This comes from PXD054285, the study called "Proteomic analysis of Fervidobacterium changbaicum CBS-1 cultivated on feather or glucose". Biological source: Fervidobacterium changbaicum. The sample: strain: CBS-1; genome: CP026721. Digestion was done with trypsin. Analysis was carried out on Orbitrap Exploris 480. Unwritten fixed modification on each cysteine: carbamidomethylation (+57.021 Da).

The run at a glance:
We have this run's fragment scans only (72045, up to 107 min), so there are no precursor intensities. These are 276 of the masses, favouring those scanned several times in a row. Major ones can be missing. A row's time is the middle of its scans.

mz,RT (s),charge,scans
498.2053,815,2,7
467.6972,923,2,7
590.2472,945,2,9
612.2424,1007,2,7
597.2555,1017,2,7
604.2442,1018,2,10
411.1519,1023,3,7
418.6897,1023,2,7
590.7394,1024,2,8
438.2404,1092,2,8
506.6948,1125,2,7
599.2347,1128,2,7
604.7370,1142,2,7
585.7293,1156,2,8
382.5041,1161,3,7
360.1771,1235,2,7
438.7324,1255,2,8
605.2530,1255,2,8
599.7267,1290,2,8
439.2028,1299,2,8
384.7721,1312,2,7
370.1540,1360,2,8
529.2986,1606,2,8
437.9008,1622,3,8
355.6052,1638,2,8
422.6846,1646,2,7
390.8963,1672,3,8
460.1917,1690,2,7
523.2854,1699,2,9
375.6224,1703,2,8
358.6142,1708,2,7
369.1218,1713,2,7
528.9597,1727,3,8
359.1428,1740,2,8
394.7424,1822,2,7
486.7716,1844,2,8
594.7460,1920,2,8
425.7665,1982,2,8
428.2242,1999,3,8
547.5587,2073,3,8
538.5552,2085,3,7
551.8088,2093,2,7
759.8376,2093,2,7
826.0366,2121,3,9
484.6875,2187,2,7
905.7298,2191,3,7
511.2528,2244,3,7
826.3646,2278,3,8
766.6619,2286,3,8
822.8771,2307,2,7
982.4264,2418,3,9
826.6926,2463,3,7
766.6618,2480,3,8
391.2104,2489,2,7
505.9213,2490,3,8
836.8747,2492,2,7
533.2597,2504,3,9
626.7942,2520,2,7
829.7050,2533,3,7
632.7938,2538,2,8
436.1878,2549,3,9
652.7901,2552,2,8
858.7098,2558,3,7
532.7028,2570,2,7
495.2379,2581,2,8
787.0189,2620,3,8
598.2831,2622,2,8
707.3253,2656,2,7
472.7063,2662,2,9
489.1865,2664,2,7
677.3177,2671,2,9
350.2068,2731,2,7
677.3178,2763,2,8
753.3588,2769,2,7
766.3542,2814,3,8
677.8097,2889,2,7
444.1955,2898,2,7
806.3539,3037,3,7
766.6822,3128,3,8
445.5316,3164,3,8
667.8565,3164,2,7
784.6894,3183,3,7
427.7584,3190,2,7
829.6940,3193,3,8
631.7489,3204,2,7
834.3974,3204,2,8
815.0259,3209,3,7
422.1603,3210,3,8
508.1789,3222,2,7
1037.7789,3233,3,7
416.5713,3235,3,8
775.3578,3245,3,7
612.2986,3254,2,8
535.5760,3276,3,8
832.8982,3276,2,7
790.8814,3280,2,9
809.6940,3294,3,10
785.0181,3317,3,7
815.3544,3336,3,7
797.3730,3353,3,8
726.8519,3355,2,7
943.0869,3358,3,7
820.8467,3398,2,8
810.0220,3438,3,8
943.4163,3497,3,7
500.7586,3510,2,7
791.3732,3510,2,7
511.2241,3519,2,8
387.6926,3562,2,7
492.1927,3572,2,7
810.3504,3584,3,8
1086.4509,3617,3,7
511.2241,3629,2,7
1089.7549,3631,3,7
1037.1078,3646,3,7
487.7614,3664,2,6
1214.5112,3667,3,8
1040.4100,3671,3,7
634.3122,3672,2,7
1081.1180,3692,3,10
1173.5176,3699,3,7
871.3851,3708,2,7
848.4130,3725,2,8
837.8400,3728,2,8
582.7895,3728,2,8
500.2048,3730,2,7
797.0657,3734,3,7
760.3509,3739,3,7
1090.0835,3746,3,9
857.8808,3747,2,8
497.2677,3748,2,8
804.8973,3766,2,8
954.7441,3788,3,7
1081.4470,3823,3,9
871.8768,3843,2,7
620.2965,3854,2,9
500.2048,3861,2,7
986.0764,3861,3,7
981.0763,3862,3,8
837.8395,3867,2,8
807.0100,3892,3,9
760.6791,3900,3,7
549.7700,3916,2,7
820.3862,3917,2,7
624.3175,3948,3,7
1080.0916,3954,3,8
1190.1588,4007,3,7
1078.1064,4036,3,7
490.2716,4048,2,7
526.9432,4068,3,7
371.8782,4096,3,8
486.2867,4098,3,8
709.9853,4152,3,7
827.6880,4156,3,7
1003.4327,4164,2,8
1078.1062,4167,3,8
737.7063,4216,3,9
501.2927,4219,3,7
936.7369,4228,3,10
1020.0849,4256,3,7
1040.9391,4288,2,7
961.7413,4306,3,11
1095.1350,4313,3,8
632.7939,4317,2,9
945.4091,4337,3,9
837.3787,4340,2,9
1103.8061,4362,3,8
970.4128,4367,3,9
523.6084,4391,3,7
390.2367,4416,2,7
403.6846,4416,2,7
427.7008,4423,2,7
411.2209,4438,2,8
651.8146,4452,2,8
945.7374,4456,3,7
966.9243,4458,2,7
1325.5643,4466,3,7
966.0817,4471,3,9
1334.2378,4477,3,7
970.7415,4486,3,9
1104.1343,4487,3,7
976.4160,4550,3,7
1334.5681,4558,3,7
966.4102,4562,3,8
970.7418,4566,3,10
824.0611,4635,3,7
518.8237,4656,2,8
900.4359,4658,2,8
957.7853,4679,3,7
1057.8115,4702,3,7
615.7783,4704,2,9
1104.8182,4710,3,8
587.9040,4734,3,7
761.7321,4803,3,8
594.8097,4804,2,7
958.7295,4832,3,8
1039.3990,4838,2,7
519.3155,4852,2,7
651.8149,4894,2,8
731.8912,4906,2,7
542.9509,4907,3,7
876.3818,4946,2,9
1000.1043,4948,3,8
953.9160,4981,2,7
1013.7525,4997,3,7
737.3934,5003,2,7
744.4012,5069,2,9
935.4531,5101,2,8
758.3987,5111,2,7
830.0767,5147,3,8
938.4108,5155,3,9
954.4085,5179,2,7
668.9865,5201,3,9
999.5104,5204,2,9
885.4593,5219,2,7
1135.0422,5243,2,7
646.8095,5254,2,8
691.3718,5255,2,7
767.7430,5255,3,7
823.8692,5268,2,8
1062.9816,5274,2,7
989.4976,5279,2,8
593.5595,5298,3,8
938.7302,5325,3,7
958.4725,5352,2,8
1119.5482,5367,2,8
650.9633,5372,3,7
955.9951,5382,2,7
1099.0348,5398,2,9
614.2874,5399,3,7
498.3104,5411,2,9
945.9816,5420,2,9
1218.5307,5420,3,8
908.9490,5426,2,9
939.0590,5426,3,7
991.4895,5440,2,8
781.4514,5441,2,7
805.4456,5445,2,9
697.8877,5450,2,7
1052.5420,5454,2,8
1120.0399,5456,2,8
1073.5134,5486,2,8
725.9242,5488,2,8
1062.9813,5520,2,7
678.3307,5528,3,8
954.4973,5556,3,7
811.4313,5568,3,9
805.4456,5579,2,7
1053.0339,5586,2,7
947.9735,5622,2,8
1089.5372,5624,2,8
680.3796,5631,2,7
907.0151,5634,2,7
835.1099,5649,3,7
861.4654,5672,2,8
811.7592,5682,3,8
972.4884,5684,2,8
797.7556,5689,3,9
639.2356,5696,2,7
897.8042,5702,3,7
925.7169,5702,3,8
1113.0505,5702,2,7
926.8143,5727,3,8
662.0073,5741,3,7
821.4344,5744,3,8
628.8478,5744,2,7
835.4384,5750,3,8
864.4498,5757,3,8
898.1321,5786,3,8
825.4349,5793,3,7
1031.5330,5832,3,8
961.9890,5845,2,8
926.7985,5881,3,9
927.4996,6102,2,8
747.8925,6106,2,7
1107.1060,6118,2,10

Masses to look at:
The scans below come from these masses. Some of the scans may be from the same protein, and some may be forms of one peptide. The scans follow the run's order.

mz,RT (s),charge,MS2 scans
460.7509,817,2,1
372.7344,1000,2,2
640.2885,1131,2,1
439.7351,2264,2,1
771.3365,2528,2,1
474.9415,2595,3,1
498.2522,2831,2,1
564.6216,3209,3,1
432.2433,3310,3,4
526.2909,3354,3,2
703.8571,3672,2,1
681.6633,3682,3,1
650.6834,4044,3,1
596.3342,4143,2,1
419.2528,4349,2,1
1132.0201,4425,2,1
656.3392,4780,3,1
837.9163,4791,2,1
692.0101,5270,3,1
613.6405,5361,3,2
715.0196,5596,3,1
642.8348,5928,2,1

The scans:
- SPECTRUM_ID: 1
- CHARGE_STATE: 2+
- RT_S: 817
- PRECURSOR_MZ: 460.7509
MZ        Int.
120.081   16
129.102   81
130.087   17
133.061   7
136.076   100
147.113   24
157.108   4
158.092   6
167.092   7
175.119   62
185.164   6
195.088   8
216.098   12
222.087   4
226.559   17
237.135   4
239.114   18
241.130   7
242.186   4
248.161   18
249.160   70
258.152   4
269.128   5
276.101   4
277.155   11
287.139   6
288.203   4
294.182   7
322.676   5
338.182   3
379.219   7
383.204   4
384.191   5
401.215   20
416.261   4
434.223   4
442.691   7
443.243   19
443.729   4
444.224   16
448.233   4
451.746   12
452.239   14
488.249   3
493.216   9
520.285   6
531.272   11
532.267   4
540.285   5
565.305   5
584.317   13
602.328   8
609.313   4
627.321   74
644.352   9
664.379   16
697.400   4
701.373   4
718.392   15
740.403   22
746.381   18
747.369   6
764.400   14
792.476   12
Best candidate: YISRPER [very low, 35%]; something unlisted [moderate, 65%]
Ions assigned:
ion	m/z
y1+	175.12
y3+	401.22
y5+	644.35
y5++	322.68
y6++	379.22
b2+	277.16
b4+	520.29
b6+	746.38
y1-H2O+	157.11
y1-NH3+	158.09
y2-NH3+	287.14
y3-H2O+	383.20
y3-NH3+	384.19
y4-NH3+	540.29
y5-NH3+	627.32
y6-NH3+	740.40
a2+	249.16
a6+	718.39
p-H2O++	451.75
p-NH3++	452.24
imm. Y	136.08

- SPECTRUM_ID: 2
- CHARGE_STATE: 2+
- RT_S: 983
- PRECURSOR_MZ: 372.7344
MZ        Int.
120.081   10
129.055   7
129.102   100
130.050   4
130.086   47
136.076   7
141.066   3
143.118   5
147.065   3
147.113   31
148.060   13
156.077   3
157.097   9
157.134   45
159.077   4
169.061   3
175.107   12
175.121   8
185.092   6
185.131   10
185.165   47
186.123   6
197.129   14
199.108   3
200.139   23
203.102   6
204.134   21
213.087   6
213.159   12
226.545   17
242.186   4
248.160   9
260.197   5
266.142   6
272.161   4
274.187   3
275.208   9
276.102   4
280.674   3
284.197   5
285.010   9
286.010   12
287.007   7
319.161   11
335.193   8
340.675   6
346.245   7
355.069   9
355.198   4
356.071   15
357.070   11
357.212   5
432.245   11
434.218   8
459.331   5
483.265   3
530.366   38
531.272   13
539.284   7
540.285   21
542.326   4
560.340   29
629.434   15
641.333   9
Best candidate: AIKIDGK [very high, 98%]
Ions assigned:
ion	m/z
y1+	147.11
y2+	204.13
y3+	319.16
y4+	432.25
y5+	560.34
y5++	280.67
b2+	185.13
y1-H2O+	129.10
y1-NH3+	130.09
y2-H2O+	186.12
y5-H2O+	542.33
y5-NH3++	272.16
a2+	157.13
int. KID	357.21

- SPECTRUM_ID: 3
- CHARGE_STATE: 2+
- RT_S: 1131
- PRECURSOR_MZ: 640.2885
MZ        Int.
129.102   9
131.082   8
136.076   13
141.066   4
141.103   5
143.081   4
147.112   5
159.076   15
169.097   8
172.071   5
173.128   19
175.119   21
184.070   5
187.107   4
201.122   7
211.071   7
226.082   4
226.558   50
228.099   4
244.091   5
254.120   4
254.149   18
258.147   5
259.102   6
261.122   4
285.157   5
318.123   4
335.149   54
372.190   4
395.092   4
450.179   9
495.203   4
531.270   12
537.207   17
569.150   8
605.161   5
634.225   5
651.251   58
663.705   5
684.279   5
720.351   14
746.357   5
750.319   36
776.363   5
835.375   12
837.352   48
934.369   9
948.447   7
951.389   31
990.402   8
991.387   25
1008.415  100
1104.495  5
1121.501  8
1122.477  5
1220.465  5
Best candidate: ASIGNSVNSDCR [very high, 99%]
Ions assigned:
ion	m/z
y1+	175.12
y2+	335.15
y3+	450.18
y4+	537.21
y5+	651.25
y6+	750.32
y7+	837.35
y8+	951.39
y9+	1008.42
y10+	1121.50
b2+	159.08
y2-NH3+	318.12
y5-NH3+	634.23
y8-NH3+	934.37
y9-H2O+	990.40
y9-NH3+	991.39
b2-H2O+	141.07
b3-H2O+	254.15
a2+	131.08
int. SV-H2O	169.10
int. GN	172.07
int. SI-CO	173.13
int. SV	187.11
int. SI	201.12
int. SIG	258.15
int. GNS	259.10
int. IGN	285.16
int. SIGN	372.19

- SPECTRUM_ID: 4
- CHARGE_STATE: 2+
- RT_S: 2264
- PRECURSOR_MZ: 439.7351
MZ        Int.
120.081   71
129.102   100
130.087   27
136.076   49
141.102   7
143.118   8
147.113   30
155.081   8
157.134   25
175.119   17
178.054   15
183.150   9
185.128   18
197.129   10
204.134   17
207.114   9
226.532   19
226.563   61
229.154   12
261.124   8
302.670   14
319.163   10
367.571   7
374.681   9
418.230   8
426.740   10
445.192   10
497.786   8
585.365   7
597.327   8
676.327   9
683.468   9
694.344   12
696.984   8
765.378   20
Best candidate: LAEFVDGK [very high, 99%]
Ions assigned:
ion	m/z
y1+	147.11
y2+	204.13
y3+	319.16
y4+	418.23
y6+	694.34
y7+	765.38
b2+	185.13
y1-H2O+	129.10
y1-NH3+	130.09
y6-H2O+	676.33
y7-NH3++	374.68
a2+	157.13
imm. F	120.08

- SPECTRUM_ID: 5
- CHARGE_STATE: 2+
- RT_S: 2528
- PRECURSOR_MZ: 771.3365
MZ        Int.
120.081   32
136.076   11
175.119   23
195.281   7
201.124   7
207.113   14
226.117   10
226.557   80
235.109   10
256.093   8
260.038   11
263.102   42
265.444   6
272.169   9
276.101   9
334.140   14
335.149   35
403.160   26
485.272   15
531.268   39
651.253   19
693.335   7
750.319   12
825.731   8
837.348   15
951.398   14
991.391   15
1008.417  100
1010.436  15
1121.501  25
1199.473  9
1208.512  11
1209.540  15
Against scan 3, this peptide measures about 262.10 Da heavier. The peaks in common include scan 3's y1+, y2+, y5+, y6+, y7+, y8+, y9+ and y10+.
Best candidate: FDASIGNSVNSDCR [very high, 99%]
Ions assigned:
ion	m/z
y1+	175.12
y2+	335.15
y5+	651.25
y6+	750.32
y7+	837.35
y8+	951.40
y9+	1008.42
y10+	1121.50
b2+	263.10
b3+	334.14
y9-NH3+	991.39
b4-H2O+	403.16
a2+	235.11
int. SI	201.12
imm. F	120.08

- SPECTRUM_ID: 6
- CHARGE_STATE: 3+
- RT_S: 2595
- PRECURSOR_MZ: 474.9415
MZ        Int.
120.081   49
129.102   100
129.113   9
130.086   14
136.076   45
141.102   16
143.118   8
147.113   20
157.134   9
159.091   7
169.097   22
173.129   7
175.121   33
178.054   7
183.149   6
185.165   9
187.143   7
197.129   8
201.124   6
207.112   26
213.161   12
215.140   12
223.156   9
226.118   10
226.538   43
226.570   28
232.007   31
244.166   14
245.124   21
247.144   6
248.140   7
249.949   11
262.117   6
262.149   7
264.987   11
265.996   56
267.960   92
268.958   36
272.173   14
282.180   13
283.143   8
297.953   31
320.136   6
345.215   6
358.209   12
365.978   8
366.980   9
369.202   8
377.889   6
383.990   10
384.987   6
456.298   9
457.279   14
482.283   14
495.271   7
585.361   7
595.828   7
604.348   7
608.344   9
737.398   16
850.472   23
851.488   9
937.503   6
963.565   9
Best candidate: KYPAILEIHGGPK [very high, 99%]
Ions assigned:
ion	m/z
y1+	147.11
y2+	244.17
y4+	358.21
y5+	495.27
y5++	248.14
y6+	608.34
y7+	737.40
y7++	369.20
y8+	850.47
y9+	963.57
y9++	482.28
y11+++	377.89
y1-H2O+	129.10
y1-NH3+	130.09
imm. Y	136.08

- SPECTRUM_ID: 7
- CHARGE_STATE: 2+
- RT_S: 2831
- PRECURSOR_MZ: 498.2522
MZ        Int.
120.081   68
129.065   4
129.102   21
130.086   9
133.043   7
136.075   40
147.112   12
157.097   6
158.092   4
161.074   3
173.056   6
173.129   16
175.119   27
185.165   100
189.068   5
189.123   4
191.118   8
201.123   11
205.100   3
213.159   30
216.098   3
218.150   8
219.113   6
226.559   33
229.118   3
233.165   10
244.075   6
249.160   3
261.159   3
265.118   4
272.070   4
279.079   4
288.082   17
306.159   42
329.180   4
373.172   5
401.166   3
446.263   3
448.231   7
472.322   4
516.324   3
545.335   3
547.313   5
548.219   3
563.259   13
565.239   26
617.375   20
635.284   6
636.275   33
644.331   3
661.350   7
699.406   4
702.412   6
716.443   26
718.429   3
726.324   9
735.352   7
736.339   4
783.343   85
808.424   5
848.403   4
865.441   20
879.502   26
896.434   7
Best candidate: VIFAGSDMR [very high, 99%]
Ions assigned:
ion	m/z
y1+	175.12
y2+	306.16
y5+	565.24
y6+	636.28
y7+	783.34
y8+	896.43
b2+	213.16
y1-NH3+	158.09
a2+	185.17
int. AG	129.07
int. FA-CO	191.12
int. AGS	216.10
int. FA	219.11
int. IF-CO	233.17
int. IF	261.16
imm. F	120.08

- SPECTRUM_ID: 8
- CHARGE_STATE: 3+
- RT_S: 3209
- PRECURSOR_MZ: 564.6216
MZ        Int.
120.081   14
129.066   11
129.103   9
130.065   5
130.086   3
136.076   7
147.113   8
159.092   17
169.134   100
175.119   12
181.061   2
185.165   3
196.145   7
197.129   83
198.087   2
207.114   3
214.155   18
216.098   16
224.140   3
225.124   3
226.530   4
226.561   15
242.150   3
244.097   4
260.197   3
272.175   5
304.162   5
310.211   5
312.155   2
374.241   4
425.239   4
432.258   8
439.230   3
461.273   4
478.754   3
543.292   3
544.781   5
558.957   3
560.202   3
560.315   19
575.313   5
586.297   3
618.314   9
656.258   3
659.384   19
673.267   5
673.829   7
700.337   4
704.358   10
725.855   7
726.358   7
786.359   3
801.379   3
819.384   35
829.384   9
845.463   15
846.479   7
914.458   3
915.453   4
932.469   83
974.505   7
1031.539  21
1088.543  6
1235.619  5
Best candidate: QISQFNEWVQKER [very high, 99%]
Ions assigned:
ion	m/z
y1+	175.12
y2+	304.16
y3+	432.26
y4+	560.32
y5+	659.38
y6+	845.46
y7+	974.51
y8+	1088.54
y8++	544.78
y9+	1235.62
y9++	618.31
y11++	725.86
b2+	242.15
y4-NH3+	543.29
y7-H2O++	478.75
y10-NH3++	673.83
b2-H2O+	224.14
b2-NH3+	225.12
b3-NH3+	312.16
b4-H2O+	439.23
b5-H2O+	586.30
b6-H2O+	700.34
b7-H2O+	829.38
a2+	214.16
imm. F	120.08
imm. W	159.09
y11++ iso1	726.36

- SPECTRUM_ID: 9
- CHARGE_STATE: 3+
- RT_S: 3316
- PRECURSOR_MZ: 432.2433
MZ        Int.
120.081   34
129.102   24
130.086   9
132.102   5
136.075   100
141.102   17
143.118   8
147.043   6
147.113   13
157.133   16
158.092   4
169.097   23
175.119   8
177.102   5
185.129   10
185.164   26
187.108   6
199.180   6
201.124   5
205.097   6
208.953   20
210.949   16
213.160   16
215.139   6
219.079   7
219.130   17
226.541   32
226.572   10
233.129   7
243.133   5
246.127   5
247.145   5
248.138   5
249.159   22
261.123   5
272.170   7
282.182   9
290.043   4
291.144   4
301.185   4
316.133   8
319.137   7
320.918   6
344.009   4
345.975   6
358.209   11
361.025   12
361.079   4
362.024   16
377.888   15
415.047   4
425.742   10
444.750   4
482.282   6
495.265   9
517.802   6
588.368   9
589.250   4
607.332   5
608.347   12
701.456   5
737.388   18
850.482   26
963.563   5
Against scan 6, the neutral mass is about 128.09 Da lighter. Recurring here: that scan's y5+, y5++, y6+, y7+, y8+, y9+, y9++ and y11+++.
Best candidate: YPAILEIHGGPK [very high, 99%]
Ions assigned:
ion	m/z
y1+	147.11
y3+	301.19
y4+	358.21
y5+	495.27
y5++	248.14
y6+	608.35
y7+	737.39
y8+	850.48
y8++	425.74
y9+	963.56
y9++	482.28
y10++	517.80
y11+++	377.89
b2+	261.12
y1-H2O+	129.10
y1-NH3+	130.09
a2+	233.13
int. PAI	282.18
imm. Y	136.08

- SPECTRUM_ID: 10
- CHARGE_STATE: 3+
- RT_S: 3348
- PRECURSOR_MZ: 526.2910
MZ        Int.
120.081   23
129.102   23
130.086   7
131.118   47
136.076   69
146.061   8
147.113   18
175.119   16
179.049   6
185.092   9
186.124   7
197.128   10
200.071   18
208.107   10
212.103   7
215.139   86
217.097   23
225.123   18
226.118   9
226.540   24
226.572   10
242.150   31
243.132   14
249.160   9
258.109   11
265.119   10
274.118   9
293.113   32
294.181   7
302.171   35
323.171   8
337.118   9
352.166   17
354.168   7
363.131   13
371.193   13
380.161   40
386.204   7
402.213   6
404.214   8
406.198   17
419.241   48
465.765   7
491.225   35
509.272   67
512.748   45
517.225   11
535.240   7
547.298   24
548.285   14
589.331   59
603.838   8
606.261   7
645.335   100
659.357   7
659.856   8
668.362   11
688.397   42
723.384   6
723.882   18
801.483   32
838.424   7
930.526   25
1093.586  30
Best candidate: LQEIYELVGKQEK [very high, 99%]
Ions assigned:
ion	m/z
y1+	147.11
y3+	404.21
y5+	589.33
y6+	688.40
y7+	801.48
y8+	930.53
y8++	465.77
y9+	1093.59
y9++	547.30
y10++	603.84
y11++	668.36
b2+	242.15
b3+	371.19
y1-H2O+	129.10
y1-NH3+	130.09
y3-H2O+	386.20
y11-H2O++	659.36
y12-H2O++	723.38
y12-NH3++	723.88
b2-NH3+	225.12
b3-NH3+	354.17
int. EIY	406.20
int. EIYE	535.24
imm. Y	136.08
y11-H2O++ iso1	659.86

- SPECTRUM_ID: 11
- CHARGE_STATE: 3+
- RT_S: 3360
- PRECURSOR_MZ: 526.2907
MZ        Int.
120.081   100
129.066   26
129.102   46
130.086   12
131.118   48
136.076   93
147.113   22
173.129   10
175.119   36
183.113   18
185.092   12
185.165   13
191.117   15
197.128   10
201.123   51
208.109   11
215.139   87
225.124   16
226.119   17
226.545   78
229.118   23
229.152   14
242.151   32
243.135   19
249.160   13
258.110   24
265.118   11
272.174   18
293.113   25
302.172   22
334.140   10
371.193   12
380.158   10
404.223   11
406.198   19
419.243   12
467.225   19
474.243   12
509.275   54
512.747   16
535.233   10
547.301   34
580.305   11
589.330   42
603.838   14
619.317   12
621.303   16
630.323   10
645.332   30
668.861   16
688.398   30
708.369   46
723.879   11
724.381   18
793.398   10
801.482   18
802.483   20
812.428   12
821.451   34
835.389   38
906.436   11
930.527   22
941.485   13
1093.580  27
The same precursor as scan 10 and at about the same time. Recurring here: scan 10's y1+, y5+, y6+, y7+, y8+, y9+, y9++ and y10++.
Best candidate: LQEIYELVGKQEK [very high, 99%]
Ions assigned:
ion	m/z
y1+	147.11
y5+	589.33
y6+	688.40
y7+	801.48
y8+	930.53
y9+	1093.58
y9++	547.30
y10++	603.84
b2+	242.15
b3+	371.19
y1-H2O+	129.10
y1-NH3+	130.09
y12-NH3++	723.88
b2-NH3+	225.12
int. EIY	406.20
imm. Y	136.08
y12-NH3++ iso1	724.38

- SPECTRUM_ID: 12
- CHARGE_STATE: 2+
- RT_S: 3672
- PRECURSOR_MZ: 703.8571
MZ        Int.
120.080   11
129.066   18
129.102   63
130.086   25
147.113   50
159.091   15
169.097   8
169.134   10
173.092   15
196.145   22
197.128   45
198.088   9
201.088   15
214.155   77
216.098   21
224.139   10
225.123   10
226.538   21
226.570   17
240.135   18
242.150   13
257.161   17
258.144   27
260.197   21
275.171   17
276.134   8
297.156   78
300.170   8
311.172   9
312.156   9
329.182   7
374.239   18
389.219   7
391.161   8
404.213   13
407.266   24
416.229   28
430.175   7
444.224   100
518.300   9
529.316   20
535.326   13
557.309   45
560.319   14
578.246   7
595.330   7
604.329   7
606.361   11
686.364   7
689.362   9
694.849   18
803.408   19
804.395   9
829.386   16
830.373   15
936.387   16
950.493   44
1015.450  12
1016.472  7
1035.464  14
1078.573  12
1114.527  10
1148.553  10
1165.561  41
Compared with scan 8, the neutral mass is about 285.14 Da lighter. The peaks in common include scan 8's b2+. Moved by the same mass: scan 8's y3+ to 147.11 (y1+ here), y4+ to 275.17 (y2+ here), y5+ to 374.24 (y3+ here), y6+ to 560.32 (y4+ here), y7+ to 689.36 (y5+ here).
Best candidate: QISQFNEWVQK [very high, 99%]
Ions assigned:
ion	m/z
y1+	147.11
y2+	275.17
y3+	374.24
y4+	560.32
y5+	689.36
y6+	803.41
y9+	1165.56
b2+	242.15
b3+	329.18
y1-H2O+	129.10
y1-NH3+	130.09
y2-H2O+	257.16
y2-NH3+	258.14
b2-H2O+	224.14
b2-NH3+	225.12
b3-H2O+	311.17
b3-NH3+	312.16
b7-H2O+	829.39
b7-NH3+	830.37
b9-H2O+	1114.53
a2+	214.16
p-H2O++	694.85
int. FNE	391.16
int. NEW	430.18
imm. F	120.08
imm. W	159.09

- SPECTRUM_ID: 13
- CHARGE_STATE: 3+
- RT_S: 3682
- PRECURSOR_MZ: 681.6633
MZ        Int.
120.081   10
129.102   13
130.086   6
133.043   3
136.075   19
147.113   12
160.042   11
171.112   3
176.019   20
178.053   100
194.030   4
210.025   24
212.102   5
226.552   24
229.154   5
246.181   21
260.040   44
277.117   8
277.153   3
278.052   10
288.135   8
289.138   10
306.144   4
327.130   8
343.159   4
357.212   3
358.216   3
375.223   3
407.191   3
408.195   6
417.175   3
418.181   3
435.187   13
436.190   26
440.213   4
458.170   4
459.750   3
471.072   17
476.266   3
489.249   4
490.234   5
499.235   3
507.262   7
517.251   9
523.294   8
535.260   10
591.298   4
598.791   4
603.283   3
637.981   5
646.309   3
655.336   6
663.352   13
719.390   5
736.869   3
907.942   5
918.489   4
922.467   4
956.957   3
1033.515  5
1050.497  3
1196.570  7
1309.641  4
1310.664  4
Best candidate: MPNDLYLYDAQKDESIK [very high, 99%]
Ions assigned:
ion	m/z
y1+	147.11
y4+	476.27
y5+	591.30
y6+	719.39
y8+	918.49
y8++	459.75
y9+	1033.52
y10+	1196.57
y10++	598.79
y11++	655.34
y12++	736.87
y15++	907.94
y16+++	637.98
b4+	458.17
y1-H2O+	129.10
y1-NH3+	130.09
imm. Y	136.08

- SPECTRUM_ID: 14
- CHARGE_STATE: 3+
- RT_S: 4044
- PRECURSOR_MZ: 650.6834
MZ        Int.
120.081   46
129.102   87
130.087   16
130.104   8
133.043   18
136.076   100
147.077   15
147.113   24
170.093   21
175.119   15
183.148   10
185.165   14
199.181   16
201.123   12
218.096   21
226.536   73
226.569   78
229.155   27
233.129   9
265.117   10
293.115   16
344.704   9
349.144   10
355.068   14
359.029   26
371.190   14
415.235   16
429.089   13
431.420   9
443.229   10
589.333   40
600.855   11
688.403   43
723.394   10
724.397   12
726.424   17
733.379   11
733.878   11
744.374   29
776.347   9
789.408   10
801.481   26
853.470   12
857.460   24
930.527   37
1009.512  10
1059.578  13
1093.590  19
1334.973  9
Against scan 10, this peptide measures about 373.18 Da heavier. Recurring here: that scan's y1+, y5+, y6+, y7+, y8+ and y9+. Shifted by that mass: that scan's b3+ to 744.37 (b6+ here).
Best candidate: NMKLQEIYELVGKQEK [high, 90%]
Ions assigned:
ion	m/z
y1+	147.11
y5+	589.33
y6+	688.40
y6++	344.70
y7+	801.48
y8+	930.53
y9+	1093.59
b6+	744.37
b7+	857.46
y1-H2O+	129.10
y1-NH3+	130.09
y12-H2O++	723.39
a2+	218.10
int. LQE	371.19
int. GKQE	443.23
imm. Y	136.08
y1-H2O+ iso1	130.10

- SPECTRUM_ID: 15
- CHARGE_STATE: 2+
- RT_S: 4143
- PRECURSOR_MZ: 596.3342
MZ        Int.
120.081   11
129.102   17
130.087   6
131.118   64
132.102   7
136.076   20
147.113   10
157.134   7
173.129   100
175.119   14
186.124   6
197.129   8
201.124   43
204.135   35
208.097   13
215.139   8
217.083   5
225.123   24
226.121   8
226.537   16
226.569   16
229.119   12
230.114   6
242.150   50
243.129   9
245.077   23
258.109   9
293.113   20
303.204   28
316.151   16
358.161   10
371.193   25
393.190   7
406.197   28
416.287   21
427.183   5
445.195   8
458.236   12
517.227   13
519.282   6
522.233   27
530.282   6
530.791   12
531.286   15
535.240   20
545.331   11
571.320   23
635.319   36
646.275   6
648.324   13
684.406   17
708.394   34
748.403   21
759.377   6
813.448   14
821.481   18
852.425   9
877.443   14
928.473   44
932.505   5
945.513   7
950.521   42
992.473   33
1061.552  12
Compared with scan 11, the neutral mass is about 385.20 Da lighter. Recurring here: that scan's b2+, b3+ and y1+. Shifted by that mass: that scan's y5+ to 204.14 (y2+ here), y6+ to 303.20 (y3+ here), y7+ to 416.29 (y4+ here), y8+ to 545.33 (y5+ here), y9+ to 708.39 (y6+ here).
Best candidate: LQEIYELVGK [very high, 99%]
Ions assigned:
ion	m/z
y1+	147.11
y2+	204.14
y3+	303.20
y4+	416.29
y5+	545.33
y6+	708.39
y7+	821.48
y8+	950.52
b2+	242.15
b3+	371.19
y1-H2O+	129.10
y1-NH3+	130.09
y2-H2O+	186.12
y8-H2O+	932.51
y9-NH3+	1061.55
y9-H2O++	530.79
y9-NH3++	531.29
b2-NH3+	225.12
int. EIY	406.20
int. IYEL	519.28
int. EIYE	535.24
imm. Y	136.08
Likely interfering peptide: SLDELIEM(+15.99)AR/2 at m/z 596.80, with y1+ 175.12, b2+ 201.12, b3+ 316.15, y3+ 393.19, b4+ 445.20, y4+ 522.23, y5+ 635.32, y6+ 748.40, y7+ 877.44, y8+ 992.47

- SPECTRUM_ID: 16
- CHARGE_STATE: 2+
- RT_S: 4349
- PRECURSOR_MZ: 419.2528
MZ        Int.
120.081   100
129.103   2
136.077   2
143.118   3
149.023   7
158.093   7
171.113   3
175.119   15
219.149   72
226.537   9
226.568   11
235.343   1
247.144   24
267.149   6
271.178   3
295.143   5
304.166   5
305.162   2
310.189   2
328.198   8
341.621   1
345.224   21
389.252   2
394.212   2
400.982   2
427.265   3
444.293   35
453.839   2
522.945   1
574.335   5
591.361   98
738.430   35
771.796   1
Best candidate: VFFVGLR [very high, 99%]
Ions assigned:
ion	m/z
y1+	175.12
y3+	345.22
y4+	444.29
y5+	591.36
y6+	738.43
b2+	247.14
b3+	394.21
y1-NH3+	158.09
y2-NH3+	271.18
y3-NH3+	328.20
y4-NH3+	427.27
y5-NH3+	574.34
a2+	219.15
int. GL-CO	143.12
int. GL	171.11
int. FF-CO	267.15
int. FF	295.14
int. FVG	304.17
imm. F	120.08

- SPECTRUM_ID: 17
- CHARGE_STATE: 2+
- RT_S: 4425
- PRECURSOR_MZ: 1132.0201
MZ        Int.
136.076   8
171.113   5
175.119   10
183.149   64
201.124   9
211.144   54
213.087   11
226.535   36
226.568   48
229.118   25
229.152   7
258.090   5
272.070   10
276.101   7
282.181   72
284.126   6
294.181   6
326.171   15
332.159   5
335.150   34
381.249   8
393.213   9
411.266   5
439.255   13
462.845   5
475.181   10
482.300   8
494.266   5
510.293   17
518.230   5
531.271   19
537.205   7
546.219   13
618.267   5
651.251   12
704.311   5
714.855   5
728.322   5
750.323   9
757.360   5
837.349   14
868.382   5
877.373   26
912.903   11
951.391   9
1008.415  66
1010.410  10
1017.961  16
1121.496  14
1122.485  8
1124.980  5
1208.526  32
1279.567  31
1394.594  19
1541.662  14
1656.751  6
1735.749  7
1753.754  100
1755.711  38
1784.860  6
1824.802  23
Compared with scan 5, the neutral mass is about 721.37 Da heavier. Shared peaks include that scan's y1+, y2+, y5+, y6+, y7+, y8+, y9+ and y10+.
Best candidate: VEPIAPDFDASIGNSVNSDCR [very high, 99%]
Ions assigned:
ion	m/z
y1+	175.12
y2+	335.15
y4+	537.21
y5+	651.25
y6+	750.32
y7+	837.35
y8+	951.39
y9+	1008.42
y10+	1121.50
y11+	1208.53
y12+	1279.57
y13+	1394.59
y14+	1541.66
y16+	1753.75
y16++	877.37
y17+	1824.80
y17++	912.90
y19++	1017.96
b2+	229.12
b3+	326.17
b4+	439.26
b5+	510.29
y16-H2O+	1735.75
a2+	201.12
a5+	482.30
int. IG	171.11
int. PI-CO	183.15
int. PI	211.14
int. PD	213.09
int. PIA	282.18
int. APD	284.13
int. PDFD	475.18
int. PDFDA	546.22

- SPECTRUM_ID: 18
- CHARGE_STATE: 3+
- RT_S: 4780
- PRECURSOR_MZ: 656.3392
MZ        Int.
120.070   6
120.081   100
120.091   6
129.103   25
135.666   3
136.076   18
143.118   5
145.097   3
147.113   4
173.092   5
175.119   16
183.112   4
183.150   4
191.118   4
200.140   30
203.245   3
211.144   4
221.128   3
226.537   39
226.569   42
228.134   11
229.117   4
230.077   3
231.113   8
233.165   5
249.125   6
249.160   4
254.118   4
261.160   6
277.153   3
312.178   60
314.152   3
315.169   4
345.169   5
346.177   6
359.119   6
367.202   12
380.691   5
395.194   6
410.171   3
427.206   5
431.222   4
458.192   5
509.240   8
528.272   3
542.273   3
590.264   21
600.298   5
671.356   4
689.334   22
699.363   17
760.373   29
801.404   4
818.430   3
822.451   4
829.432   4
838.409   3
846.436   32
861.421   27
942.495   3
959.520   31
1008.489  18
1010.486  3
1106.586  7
Best candidate: KLNDEVFLFTAVYDHR [very high, 99%]
Ions assigned:
ion	m/z
y1+	175.12
y2+	312.18
y3+	427.21
y4+	590.26
y5+	689.33
y5++	345.17
y6+	760.37
y6++	380.69
y7+	861.42
y8+	1008.49
b5+	600.30
b6+	699.36
b7+	846.44
b8+	959.52
b9+	1106.59
b8-NH3+	942.50
int. TA-CO	145.10
int. TA	173.09
int. LN-CO	200.14
int. FT-CO	221.13
int. LN	228.13
int. EV	229.12
int. ND	230.08
int. FT-H2O	231.11
int. FL-CO	233.17
int. FT	249.13
int. FL	261.16
int. NDE	359.12
imm. F	120.08
imm. Y	136.08

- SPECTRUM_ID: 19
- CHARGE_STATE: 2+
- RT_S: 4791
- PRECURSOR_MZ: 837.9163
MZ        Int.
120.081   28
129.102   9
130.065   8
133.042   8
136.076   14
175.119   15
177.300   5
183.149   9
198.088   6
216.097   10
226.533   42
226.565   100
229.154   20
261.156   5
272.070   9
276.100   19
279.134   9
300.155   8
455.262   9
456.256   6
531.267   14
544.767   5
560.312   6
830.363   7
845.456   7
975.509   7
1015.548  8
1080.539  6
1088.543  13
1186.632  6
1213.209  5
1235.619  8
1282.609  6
Relative to scan 8, the neutral mass is about 17.02 Da lighter. Recurring here: that scan's y1+, y4+, y6+, y8+ and y9+.
Best candidate: (-17.03)-QISQFNEWVQKER [high, 90%]
Ions assigned:
ion	m/z
y1+	175.12
y4+	560.31
y6+	845.46
y8+	1088.54
y9+	1235.62
b7+	830.36
imm. F	120.08

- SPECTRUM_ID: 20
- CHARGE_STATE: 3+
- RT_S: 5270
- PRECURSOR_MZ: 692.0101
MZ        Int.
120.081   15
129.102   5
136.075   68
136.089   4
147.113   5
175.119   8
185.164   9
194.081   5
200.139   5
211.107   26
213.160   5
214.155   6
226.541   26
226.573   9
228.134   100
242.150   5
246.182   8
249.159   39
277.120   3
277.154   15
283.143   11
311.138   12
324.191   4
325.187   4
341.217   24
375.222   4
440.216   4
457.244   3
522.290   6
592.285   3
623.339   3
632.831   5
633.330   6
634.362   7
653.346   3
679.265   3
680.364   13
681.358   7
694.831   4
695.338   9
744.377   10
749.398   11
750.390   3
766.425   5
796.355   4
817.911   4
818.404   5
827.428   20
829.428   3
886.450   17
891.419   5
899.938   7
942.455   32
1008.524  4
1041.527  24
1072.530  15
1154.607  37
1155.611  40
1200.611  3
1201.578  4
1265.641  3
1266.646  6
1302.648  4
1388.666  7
Best candidate: YLYFVSTQWHDAQLFR [very high, 99%]
Ions assigned:
ion	m/z
y1+	175.12
y5+	634.36
y6+	749.40
y7+	886.45
y8+	1072.53
y9+	1200.61
y11+	1388.67
y11++	694.83
y12++	744.38
y13++	817.91
b2+	277.15
b3+	440.22
y9-NH3++	592.29
a2+	249.16
imm. F	120.08
imm. Y	136.08
Likely interfering peptide: VQLVDFGTFEVK/2 at m/z 691.37, with y1+ 147.11, b2+ 228.13, y2+ 246.18, b3+ 341.22, y3+ 375.22, y4+ 522.29, y5+ 623.34, y6+ 680.36, y7+ 827.43, y8+ 942.46, y9+ 1041.53, y10+ 1154.61

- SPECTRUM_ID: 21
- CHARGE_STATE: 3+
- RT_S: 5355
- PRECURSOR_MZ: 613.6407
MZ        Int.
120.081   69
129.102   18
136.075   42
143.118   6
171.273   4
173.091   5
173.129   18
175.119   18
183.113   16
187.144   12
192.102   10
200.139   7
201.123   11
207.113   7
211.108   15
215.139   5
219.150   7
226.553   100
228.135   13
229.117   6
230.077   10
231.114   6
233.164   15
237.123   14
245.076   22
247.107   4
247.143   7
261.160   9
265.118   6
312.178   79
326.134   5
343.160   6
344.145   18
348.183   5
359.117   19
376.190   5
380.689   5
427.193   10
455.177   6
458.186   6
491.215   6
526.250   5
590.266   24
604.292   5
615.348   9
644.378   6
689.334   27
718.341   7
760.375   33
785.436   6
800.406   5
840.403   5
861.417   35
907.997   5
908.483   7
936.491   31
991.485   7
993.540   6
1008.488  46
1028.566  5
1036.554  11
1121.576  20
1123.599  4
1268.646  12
Against scan 18, the neutral mass is about 128.10 Da lighter. Shared peaks include that scan's y1+, y2+, y4+, y5+, y6+, y6++, y7+ and y8+. Shifted by that mass: scan 18's b7+ to 718.34 (b6+ here).
Best candidate: LNDEVFLFTAVYDHR [very high, 99%]
Ions assigned:
ion	m/z
y1+	175.12
y2+	312.18
y4+	590.27
y5+	689.33
y6+	760.38
y6++	380.69
y7+	861.42
y8+	1008.49
y9+	1121.58
y10+	1268.65
b2+	228.14
b3+	343.16
b6+	718.34
b2-NH3+	211.11
b3-NH3+	326.13
b4-NH3+	455.18
a2+	200.14
int. TA	173.09
int. EV-CO	201.12
int. VF-CO	219.15
int. EV	229.12
int. ND	230.08
int. FL-CO	233.16
int. DE	245.08
int. VF	247.14
int. FL	261.16
int. DEV	344.15
int. NDE	359.12
int. EVF	376.19
int. NDEV	458.19
int. DEVF	491.22
imm. F	120.08
imm. Y	136.08

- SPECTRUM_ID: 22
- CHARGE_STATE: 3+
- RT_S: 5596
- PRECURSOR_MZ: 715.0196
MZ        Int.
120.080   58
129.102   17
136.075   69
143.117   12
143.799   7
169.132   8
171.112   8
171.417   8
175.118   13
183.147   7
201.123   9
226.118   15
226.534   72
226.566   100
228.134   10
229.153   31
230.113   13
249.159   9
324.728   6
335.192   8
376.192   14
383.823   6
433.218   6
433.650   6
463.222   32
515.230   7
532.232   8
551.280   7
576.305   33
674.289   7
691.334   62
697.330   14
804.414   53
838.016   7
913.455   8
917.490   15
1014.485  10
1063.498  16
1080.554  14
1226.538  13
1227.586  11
Best candidate: YGINENPQFYILDISSNR [high, 90%]
Ions assigned:
ion	m/z
y1+	175.12
y3+	376.19
y4+	463.22
y5+	576.31
y6+	691.33
y7+	804.41
y8+	917.49
y9+	1080.55
b10+	1226.54
int. GI-CO	143.12
int. GI	171.11
int. IS	201.12
int. PQ	226.12
int. IN	228.13
imm. F	120.08
imm. Y	136.08

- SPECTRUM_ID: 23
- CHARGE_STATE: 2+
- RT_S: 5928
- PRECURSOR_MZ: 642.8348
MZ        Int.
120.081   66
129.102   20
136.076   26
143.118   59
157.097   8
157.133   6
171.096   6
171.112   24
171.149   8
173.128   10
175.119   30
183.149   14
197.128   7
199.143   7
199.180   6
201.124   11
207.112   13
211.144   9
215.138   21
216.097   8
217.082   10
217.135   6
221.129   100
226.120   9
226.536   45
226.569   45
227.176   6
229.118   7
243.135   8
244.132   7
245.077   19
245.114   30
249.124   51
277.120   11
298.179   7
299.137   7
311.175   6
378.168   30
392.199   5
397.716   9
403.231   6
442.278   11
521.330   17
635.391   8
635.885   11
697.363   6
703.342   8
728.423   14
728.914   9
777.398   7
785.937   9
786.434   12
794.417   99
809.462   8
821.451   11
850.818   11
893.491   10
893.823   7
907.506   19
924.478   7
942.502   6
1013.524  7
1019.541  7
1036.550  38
Best candidate: TFELPFFVER [very high, 99%]
Ions assigned:
ion	m/z
y1+	175.12
y3+	403.23
y5+	697.36
y6+	794.42
y6++	397.72
y7+	907.51
y8+	1036.55
b2+	249.12
b3+	378.17
y6-NH3+	777.40
a2+	221.13
int. LP-CO	183.15
int. VE-CO	201.12
int. LP	211.14
int. EL-CO	215.14
int. VE	229.12
int. EL	243.14
int. FE	277.12
int. PFF	392.20
imm. F	120.08

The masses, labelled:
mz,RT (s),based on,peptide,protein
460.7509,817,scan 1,YISRPER (only a guess),"S9 family peptidase (A0ABX5QRZ7), if the peptide is right"
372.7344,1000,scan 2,AIKIDGK,S9 family peptidase (A0ABX5QRZ7)
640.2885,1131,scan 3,ASIGNSVNSDCR,S9 family peptidase (A0ABX5QRZ7)
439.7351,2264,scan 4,LAEFVDGK,S9 family peptidase (A0ABX5QRZ7)
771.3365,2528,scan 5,FDASIGNSVNSDCR,S9 family peptidase (A0ABX5QRZ7)
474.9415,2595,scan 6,KYPAILEIHGGPK,S9 family peptidase (A0ABX5QRZ7)
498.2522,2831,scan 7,VIFAGSDMR,S9 family peptidase (A0ABX5QRZ7)
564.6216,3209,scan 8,QISQFNEWVQKER,S9 family peptidase (A0ABX5QRZ7)
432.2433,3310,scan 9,YPAILEIHGGPK,S9 family peptidase (A0ABX5QRZ7)
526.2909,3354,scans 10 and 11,LQEIYELVGKQEK,S9 family peptidase (A0ABX5QRZ7)
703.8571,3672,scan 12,QISQFNEWVQK,S9 family peptidase (A0ABX5QRZ7)
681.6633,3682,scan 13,MPNDLYLYDAQKDESIK,S9 family peptidase (A0ABX5QRZ7)
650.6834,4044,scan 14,NMKLQEIYELVGKQEK,S9 family peptidase (A0ABX5QRZ7)
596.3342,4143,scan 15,LQEIYELVGK,S9 family peptidase (A0ABX5QRZ7)
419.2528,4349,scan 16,VFFVGLR,S9 family peptidase (A0ABX5QRZ7)
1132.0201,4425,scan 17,VEPIAPDFDASIGNSVNSDCR,S9 family peptidase (A0ABX5QRZ7)
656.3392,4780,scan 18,KLNDEVFLFTAVYDHR,S9 family peptidase (A0ABX5QRZ7)
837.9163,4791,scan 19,(-17.03)-QISQFNEWVQKER,S9 family peptidase (A0ABX5QRZ7)
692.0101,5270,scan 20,YLYFVSTQWHDAQLFR,S9 family peptidase (A0ABX5QRZ7)
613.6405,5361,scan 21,LNDEVFLFTAVYDHR,S9 family peptidase (A0ABX5QRZ7)
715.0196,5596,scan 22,YGINENPQFYILDISSNR,S9 family peptidase (A0ABX5QRZ7)
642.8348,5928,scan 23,TFELPFFVER,S9 family peptidase (A0ABX5QRZ7)

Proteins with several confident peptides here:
- Scans 2, 3, 4, 5, 6, 7, 8, 9, 10, 11, 12, 13, 14, 15, 16, 17, 18, 19, 20, 21, 22 and 23: 20 peptides of S9 family peptidase (CBS1_05300, A0ABX5QRZ7). These scans cover residues 111-120, 123-138, 231-247, 258-274, 276-314, 320-342, 369-404 and 437-449 of its 665 residues. Scan 1 may belong here too.